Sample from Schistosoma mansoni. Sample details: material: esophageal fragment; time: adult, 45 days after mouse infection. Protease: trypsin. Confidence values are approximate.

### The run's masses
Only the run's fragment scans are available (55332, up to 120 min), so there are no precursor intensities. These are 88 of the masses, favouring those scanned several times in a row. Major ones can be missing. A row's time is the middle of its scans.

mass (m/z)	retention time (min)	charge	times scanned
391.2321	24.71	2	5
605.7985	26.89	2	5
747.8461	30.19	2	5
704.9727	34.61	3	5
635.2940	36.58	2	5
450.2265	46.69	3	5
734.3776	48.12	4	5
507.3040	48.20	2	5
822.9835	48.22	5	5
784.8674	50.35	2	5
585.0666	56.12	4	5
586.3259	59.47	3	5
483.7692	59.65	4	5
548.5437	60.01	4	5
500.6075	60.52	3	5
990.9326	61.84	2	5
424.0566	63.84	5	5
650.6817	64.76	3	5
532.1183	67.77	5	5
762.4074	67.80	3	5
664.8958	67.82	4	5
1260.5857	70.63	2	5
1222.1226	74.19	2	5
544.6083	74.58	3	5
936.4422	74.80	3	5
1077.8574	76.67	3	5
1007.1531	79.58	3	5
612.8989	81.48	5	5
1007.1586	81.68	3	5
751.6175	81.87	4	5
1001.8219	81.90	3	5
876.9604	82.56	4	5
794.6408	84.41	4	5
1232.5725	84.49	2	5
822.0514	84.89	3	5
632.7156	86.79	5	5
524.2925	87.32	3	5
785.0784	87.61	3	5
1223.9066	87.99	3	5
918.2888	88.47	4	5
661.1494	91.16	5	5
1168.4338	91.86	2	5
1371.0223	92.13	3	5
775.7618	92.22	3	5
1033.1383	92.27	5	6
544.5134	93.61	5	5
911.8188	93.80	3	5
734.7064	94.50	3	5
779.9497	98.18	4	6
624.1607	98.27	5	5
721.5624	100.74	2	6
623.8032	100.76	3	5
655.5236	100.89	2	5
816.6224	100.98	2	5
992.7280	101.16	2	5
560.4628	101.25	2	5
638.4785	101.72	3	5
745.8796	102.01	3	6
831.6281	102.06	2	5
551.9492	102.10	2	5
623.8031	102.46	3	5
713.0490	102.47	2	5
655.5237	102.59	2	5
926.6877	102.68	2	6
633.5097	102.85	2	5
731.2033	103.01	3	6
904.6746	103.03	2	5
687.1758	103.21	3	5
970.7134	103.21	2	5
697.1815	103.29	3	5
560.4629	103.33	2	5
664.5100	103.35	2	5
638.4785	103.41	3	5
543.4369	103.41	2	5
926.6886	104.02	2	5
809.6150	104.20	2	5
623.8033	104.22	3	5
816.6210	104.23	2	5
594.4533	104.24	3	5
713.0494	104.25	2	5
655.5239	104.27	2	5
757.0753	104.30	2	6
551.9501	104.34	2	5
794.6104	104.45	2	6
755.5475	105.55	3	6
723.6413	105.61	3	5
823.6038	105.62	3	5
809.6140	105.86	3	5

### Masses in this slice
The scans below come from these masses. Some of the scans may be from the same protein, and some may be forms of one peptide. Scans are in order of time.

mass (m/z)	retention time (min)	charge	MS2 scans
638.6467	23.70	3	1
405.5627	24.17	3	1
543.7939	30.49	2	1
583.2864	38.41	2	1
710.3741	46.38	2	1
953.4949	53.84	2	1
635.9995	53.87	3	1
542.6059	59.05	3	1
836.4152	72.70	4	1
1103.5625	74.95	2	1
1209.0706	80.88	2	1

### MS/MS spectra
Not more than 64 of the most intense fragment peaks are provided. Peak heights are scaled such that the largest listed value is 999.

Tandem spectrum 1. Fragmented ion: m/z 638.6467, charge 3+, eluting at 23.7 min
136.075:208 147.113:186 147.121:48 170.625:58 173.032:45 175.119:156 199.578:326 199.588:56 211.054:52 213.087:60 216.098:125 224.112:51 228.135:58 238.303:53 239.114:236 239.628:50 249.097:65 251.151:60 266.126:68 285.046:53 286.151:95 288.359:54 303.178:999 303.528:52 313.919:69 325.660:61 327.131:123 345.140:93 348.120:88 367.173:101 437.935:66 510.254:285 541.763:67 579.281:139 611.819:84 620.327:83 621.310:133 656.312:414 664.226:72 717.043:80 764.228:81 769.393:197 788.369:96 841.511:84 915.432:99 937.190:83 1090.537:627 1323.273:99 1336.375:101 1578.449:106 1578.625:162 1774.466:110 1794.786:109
Suggested sequence: (ac)-STNITHQPSHITHDQR [0.90]
Peak annotations: 175.119 = y1+, 303.178 = y2+, 656.312 = y5+, 769.393 = y6+, 1090.537 = y9+, 345.140 = b3+, 286.151 = y2-NH3+, 213.087 = b2-H2O+, 327.131 = b3-H2O+, 216.098 = internal TN, 228.135 = internal NI, 239.114 = internal TH, 251.151 = internal HI, 266.126 = internal HQ, 367.173 = internal THQ

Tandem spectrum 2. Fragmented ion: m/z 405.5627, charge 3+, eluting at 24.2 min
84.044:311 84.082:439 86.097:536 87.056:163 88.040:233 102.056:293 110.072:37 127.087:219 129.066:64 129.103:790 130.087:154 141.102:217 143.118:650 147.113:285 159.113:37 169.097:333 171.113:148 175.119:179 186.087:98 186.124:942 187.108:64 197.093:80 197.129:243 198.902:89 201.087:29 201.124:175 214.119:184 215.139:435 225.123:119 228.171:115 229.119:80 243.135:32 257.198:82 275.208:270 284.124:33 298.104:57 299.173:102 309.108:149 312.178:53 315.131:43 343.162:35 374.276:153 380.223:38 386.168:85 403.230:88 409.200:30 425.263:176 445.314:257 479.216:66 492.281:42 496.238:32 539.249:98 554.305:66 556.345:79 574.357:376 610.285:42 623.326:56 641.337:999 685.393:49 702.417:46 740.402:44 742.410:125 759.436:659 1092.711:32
Suggested sequence: NVELGQEAVKK [0.99]
Peak annotations: 147.113 = y1+, 275.208 = y2+, 374.276 = y3+, 445.314 = y4+, 574.357 = y5+, 702.417 = y6+, 759.436 = y7+, 380.223 = y7++, 214.119 = b2+, 343.162 = b3+, 129.103 = y1-H2O+, 130.087 = y1-NH3+, 257.198 = y2-H2O+, 556.345 = y5-H2O+, 685.393 = y6-NH3+, 742.410 = y7-NH3+, 492.281 = y9-H2O++, 197.093 = b2-NH3+, 496.238 = b5-NH3+, 87.056 = a1+, 186.124 = a2+, 143.118 = internal LG-CO, 171.113 = internal LG, 186.087 = internal GQ, 201.087 = internal EA, 201.124 = internal VE-CO, 215.139 = internal EL-CO, 225.123 = internal EL-H2O, 228.171 = internal VK, 229.119 = internal VE, 243.135 = internal EL, 299.173 = internal LGQ, 315.131 = internal GQE, 386.168 = internal GQEA, 84.044 = E-H2O immonium, 84.082 = K-NH3 immonium, 86.097 = L/I immonium, 102.056 = E immonium

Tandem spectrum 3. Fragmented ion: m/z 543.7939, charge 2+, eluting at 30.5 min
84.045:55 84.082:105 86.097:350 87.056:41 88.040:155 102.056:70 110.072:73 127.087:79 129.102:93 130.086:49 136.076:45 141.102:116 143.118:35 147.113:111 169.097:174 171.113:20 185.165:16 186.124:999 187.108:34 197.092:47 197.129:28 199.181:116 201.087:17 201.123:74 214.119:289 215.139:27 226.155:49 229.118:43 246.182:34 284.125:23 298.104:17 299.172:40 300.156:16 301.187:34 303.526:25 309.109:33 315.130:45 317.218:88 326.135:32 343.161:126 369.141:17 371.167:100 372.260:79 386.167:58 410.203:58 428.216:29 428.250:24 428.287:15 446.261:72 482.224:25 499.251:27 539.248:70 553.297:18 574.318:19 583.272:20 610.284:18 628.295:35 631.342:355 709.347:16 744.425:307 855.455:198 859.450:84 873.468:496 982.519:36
Against scan 2, this peptide measures about 128.09 Da lighter. Recurring here: scan 2's b2+, b3+ and y1+. Moved by the same mass: that scan's y3+ to 246.182 (y2+ here), y4+ to 317.218 (y3+ here), y5+ to 446.261 (y4+ here), y6+ to 574.318 (y5+ here), y7+ to 631.342 (y6+ here).
Suggested sequence: NVELGQEAVK [0.99]
Peak annotations: 147.113 = y1+, 246.182 = y2+, 317.218 = y3+, 446.261 = y4+, 574.318 = y5+, 631.342 = y6+, 744.425 = y7+, 873.468 = y8+, 214.119 = b2+, 343.161 = b3+, 129.102 = y1-H2O+, 130.086 = y1-NH3+, 428.250 = y4-H2O+, 855.455 = y8-H2O+, 197.092 = b2-NH3+, 326.135 = b3-NH3+, 87.056 = a1+, 186.124 = a2+, 143.118 = internal LG-CO, 171.113 = internal LG, 201.087 = internal EA, 201.123 = internal VE-CO, 229.118 = internal VE, 299.172 = internal LGQ, 300.156 = internal ELG, 315.130 = internal GQE, 386.167 = internal GQEA, 428.216 = internal ELGQ, 84.045 = E-H2O immonium, 84.082 = K-NH3 immonium, 86.097 = L/I immonium, 102.056 = E immonium

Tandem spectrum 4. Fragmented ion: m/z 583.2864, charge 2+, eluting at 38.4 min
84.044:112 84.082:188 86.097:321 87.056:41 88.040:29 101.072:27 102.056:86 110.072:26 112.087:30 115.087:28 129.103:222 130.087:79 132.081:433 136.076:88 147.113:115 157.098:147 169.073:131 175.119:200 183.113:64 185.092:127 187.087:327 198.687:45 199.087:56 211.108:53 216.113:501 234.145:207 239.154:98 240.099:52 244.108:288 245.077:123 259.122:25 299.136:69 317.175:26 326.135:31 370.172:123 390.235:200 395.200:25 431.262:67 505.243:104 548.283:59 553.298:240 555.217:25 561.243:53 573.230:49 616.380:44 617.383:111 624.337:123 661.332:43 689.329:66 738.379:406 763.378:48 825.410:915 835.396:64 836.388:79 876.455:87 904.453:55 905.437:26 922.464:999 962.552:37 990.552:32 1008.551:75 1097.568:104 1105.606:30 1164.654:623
Suggested sequence: GWPSNAYGVSK [0.99]
Peak annotations: 147.113 = y1+, 234.145 = y2+, 390.235 = y4+, 553.298 = y5+, 624.337 = y6+, 738.379 = y7+, 825.410 = y8+, 922.464 = y9+, 244.108 = b2+, 129.103 = y1-H2O+, 130.087 = y1-NH3+, 904.453 = y9-H2O+, 905.437 = y9-NH3+, 216.113 = a2+, 157.098 = internal GV, 185.092 = internal PS, 299.136 = internal PSN, 370.172 = internal PSNA, 84.082 = K-NH3 immonium, 87.056 = N immonium, 136.076 = Y immonium

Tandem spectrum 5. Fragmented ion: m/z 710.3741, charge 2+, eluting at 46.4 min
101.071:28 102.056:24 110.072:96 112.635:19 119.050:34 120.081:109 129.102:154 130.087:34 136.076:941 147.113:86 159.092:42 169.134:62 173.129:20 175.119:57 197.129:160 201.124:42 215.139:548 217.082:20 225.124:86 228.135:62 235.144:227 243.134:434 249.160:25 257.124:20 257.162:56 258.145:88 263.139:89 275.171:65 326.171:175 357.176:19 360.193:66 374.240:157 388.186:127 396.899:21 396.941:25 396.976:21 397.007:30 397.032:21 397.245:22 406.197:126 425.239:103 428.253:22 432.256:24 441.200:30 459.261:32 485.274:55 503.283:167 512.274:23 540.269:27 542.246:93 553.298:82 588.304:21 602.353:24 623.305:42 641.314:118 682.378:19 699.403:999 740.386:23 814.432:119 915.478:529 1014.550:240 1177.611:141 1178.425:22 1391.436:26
Suggested sequence: ELYVTDPVEVQK [0.99]
Peak annotations: 147.113 = y1+, 275.171 = y2+, 374.240 = y3+, 503.283 = y4+, 602.353 = y5+, 699.403 = y6+, 814.432 = y7+, 915.478 = y8+, 1014.550 = y9+, 1177.611 = y10+, 243.134 = b2+, 406.197 = b3+, 129.102 = y1-H2O+, 130.087 = y1-NH3+, 257.162 = y2-H2O+, 258.145 = y2-NH3+, 485.274 = y4-H2O+, 682.378 = y6-NH3+, 225.124 = b2-H2O+, 388.186 = b3-H2O+, 588.304 = b5-H2O+, 102.056 = a1+, 215.139 = a2+, 169.134 = internal PV-CO, 173.129 = internal VT-CO, 197.129 = internal PV, 201.124 = internal VT, 217.082 = internal TD, 228.135 = internal VQ, 235.144 = internal YV-CO, 263.139 = internal YV, 326.171 = internal PVE, 357.176 = internal EVQ, 425.239 = internal PVEV, 441.200 = internal DPVE, 553.298 = internal PVEVQ, 101.071 = Q immonium, 136.076 = Y immonium

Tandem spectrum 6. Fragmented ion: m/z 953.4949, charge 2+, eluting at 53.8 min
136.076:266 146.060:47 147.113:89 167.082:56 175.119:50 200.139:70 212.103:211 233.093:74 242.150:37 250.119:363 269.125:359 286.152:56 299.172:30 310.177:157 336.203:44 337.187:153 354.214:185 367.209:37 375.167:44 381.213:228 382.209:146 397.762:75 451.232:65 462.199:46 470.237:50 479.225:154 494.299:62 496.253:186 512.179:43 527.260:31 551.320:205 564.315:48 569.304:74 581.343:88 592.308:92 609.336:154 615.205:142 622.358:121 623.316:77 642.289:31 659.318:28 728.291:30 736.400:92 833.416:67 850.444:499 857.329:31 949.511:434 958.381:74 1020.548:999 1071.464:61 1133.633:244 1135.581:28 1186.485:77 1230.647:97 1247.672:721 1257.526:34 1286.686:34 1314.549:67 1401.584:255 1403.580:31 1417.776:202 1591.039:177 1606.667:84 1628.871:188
Suggested sequence: NYPNGINIAVNNAGIAYK [0.99]
Peak annotations: 147.113 = y1+, 310.177 = y2+, 381.213 = y3+, 494.299 = y4+, 551.320 = y5+, 622.358 = y6+, 736.400 = y7+, 850.444 = y8+, 949.511 = y9+, 1020.548 = y10+, 1133.633 = y11+, 1247.672 = y12+, 1417.776 = y14+, 1628.871 = y16+, 375.167 = b3+, 659.318 = b6+, 833.416 = y8-NH3+, 1230.647 = y12-NH3+, 642.289 = b6-NH3+, 250.119 = a2+, 212.103 = internal PN, 242.150 = internal AGI, 269.125 = internal PNG, 299.172 = internal NIA, 382.209 = internal PNGI, 496.253 = internal PNGIN, 609.336 = internal PNGINI, 136.076 = Y immonium

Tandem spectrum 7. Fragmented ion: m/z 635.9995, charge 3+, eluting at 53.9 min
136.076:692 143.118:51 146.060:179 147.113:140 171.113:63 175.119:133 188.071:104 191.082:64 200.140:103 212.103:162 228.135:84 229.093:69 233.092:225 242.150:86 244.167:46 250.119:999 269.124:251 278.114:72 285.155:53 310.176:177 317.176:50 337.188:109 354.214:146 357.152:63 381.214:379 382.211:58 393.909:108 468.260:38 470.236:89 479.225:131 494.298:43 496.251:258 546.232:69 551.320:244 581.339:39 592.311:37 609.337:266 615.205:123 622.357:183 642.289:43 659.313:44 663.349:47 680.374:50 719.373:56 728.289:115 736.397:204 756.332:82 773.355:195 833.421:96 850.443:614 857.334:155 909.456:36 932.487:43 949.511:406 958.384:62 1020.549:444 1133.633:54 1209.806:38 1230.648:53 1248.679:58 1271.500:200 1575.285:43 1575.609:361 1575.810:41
The same neutral mass as scan 6, at another charge and at about the same time. Recurring here: scan 6's y4+, y5+, y6+, y7+, y8+, y9+, y10+ and y11+.
Suggested sequence: NYPNGINIAVNNAGIAYK [0.99]
Peak annotations: 147.113 = y1+, 310.176 = y2+, 381.214 = y3+, 494.298 = y4+, 551.320 = y5+, 622.357 = y6+, 736.397 = y7+, 850.443 = y8+, 949.511 = y9+, 1020.549 = y10+, 1133.633 = y11+, 278.114 = b2+, 546.232 = b5+, 659.313 = b6+, 773.355 = b7+, 719.373 = y7-NH3+, 833.421 = y8-NH3+, 932.487 = y9-NH3+, 1230.648 = y12-NH3+, 357.152 = b3-H2O+, 642.289 = b6-NH3+, 756.332 = b7-NH3+, 250.119 = a2+, 143.118 = internal GI-CO, 171.113 = internal GI, 200.140 = internal IN-CO, 212.103 = internal PN, 228.135 = internal IN, 229.093 = internal NN, 242.150 = internal AGI, 269.124 = internal PNG, 285.155 = internal NGI, 382.211 = internal PNGI, 496.251 = internal PNGIN, 609.337 = internal PNGINI, 136.076 = Y immonium

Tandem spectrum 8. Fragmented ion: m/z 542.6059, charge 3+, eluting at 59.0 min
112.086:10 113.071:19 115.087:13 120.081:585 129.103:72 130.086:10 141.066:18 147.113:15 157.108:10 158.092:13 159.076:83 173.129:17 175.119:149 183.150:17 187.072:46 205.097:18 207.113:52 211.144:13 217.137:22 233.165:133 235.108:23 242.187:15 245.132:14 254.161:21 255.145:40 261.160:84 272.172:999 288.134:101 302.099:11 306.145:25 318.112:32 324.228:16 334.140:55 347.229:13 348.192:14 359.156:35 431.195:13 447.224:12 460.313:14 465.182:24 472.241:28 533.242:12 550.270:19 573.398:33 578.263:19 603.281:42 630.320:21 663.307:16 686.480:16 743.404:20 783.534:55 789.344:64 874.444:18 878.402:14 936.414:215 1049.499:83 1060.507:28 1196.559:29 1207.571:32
Suggested sequence: ASFIFGEMLKDDPR [0.99]
Peak annotations: 175.119 = y1+, 272.172 = y2+, 630.320 = y5+, 743.404 = y6+, 874.444 = y7+, 1060.507 = y9+, 1207.571 = y10+, 159.076 = b2+, 306.145 = b3+, 157.108 = y1-H2O+, 158.092 = y1-NH3+, 254.161 = y2-H2O+, 255.145 = y2-NH3+, 141.066 = b2-H2O+, 288.134 = b3-H2O+, 205.097 = internal FG, 207.113 = internal SF-CO, 217.137 = internal ML-CO, 233.165 = internal FI-CO, 235.108 = internal SF, 242.187 = internal LK, 245.132 = internal ML, 261.160 = internal FI, 318.112 = internal GEM, 334.140 = internal FGE, 348.192 = internal SFI, 359.156 = internal KDD, 431.195 = internal GEML, 447.224 = internal IFGE, 465.182 = internal FGEM, 472.241 = internal LKDD, 112.086 = R-NH3 immonium, 120.081 = F immonium
Probable co-eluting peptide: DADPILISLK, charge 2, m/z 542.82; its peaks: 147.113 = y1+, 187.072 = b2+, 302.099 = b3+, 347.229 = y3+, 460.313 = y4+, 573.398 = y5+, 686.480 = y6+, 783.534 = y7+

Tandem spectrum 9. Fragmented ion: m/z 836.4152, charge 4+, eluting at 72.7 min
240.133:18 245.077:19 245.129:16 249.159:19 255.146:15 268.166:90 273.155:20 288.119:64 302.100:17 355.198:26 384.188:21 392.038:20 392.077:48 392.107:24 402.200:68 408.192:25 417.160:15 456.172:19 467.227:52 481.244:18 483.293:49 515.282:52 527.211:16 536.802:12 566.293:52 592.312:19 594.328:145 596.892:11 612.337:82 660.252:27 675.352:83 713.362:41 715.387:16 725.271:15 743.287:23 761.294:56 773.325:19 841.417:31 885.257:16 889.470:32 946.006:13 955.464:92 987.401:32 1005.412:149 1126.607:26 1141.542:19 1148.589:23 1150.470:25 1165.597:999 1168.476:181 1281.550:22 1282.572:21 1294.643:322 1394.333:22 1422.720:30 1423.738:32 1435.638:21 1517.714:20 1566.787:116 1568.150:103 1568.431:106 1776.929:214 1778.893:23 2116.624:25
Suggested sequence: TADEGADTPFYLATLPIGSKEPINQFVYER [0.90]
Peak annotations: 467.227 = y3+, 566.293 = y4+, 713.362 = y5+, 841.417 = y6+, 955.464 = y7+, 1165.597 = y9+, 1294.643 = y10+, 1422.720 = y11+, 1566.787 = y13+, 1776.929 = y15+, 288.119 = b3+, 417.160 = b4+, 660.252 = b7+, 761.294 = b8+, 1005.412 = b10+, 1168.476 = b11+, 1281.550 = b12+, 456.172 = b5-H2O+, 527.211 = b6-H2O+, 743.287 = b8-H2O+, 987.401 = b10-H2O+, 1150.470 = b11-H2O+, 1435.638 = b14-H2O+, 245.077 = internal DE, 245.129 = internal PF, 255.146 = internal GSK-H2O, 268.166 = internal PIG, 273.155 = internal GSK, 302.100 = internal DEG, 355.198 = internal KEP, 402.200 = internal GSKE, 408.192 = internal PFY, 483.293 = internal PIGSK, 592.312 = internal PFYLA, 612.337 = internal PIGSKE

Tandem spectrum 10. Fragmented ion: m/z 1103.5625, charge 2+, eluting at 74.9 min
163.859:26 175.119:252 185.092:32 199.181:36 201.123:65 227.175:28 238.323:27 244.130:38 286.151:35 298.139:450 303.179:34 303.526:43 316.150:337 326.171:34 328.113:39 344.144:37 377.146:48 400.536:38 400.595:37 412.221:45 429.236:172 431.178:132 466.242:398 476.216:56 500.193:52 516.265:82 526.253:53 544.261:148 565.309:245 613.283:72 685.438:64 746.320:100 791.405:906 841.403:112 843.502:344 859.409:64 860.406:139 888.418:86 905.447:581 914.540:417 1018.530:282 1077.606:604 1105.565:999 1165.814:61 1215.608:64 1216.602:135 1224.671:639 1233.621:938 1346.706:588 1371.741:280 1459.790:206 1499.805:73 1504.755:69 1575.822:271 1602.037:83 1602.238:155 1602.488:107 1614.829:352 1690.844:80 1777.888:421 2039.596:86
Suggested sequence: no reliable match

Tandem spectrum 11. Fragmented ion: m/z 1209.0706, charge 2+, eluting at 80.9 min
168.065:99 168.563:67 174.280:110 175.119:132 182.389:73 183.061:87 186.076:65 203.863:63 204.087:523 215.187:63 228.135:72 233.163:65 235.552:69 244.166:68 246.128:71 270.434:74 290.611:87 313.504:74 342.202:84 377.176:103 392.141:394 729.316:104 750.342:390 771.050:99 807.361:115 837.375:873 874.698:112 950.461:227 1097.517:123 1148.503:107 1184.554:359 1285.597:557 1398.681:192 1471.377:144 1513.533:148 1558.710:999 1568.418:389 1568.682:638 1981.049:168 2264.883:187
Suggested sequence: LFADANNIC(cam)LTSFISPFESDR [0.90]
Peak annotations: 175.119 = y1+, 377.176 = y3+, 750.342 = y6+, 837.375 = y7+, 950.461 = y8+, 1097.517 = y9+, 1184.554 = y10+, 1285.597 = y11+, 1398.681 = y12+, 1558.710 = y13+, 729.316 = b7-NH3+, 233.163 = a2+, 228.135 = internal NI

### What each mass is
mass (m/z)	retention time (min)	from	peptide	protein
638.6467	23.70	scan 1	(ac)-STNITHQPSHITHDQR	Putative adenylsulfate kinase (G4VMD4)
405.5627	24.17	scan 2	NVELGQEAVKK	carbonyl reductase (NADPH) (G4VQT7)
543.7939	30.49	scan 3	NVELGQEAVK	carbonyl reductase (NADPH) (G4VQT7)
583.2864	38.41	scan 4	GWPSNAYGVSK	carbonyl reductase (NADPH) (G4VQT7)
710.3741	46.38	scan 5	ELYVTDPVEVQK	Putative adenylsulfate kinase (G4VMD4)
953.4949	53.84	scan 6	NYPNGINIAVNNAGIAYK	carbonyl reductase (NADPH) (G4VQT7)
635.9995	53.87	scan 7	NYPNGINIAVNNAGIAYK	carbonyl reductase (NADPH) (G4VQT7)
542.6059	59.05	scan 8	ASFIFGEMLKDDPR	carbonyl reductase (NADPH) (G4VQT7)
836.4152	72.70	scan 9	TADEGADTPFYLATLPIGSKEPINQFVYER	carbonyl reductase (NADPH) (G4VQT7)
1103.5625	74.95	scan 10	no label	-
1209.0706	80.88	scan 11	LFADANNIC(cam)LTSFISPFESDR	Putative adenylsulfate kinase (G4VMD4)

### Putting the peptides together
- Scans 1, 5 and 11: 3 peptides of Putative adenylsulfate kinase (G4VMD4). These scans cover residues 2-17, 94-114 and 217-228 of its 613 residues.
- Scans 2, 3, 4, 6, 7, 8 and 9: 6 peptides of carbonyl reductase (NADPH) (G4VQT7). These scans cover residues 39-49, 80-97, 188-198, 204-217 and 241-270 of its 277 residues.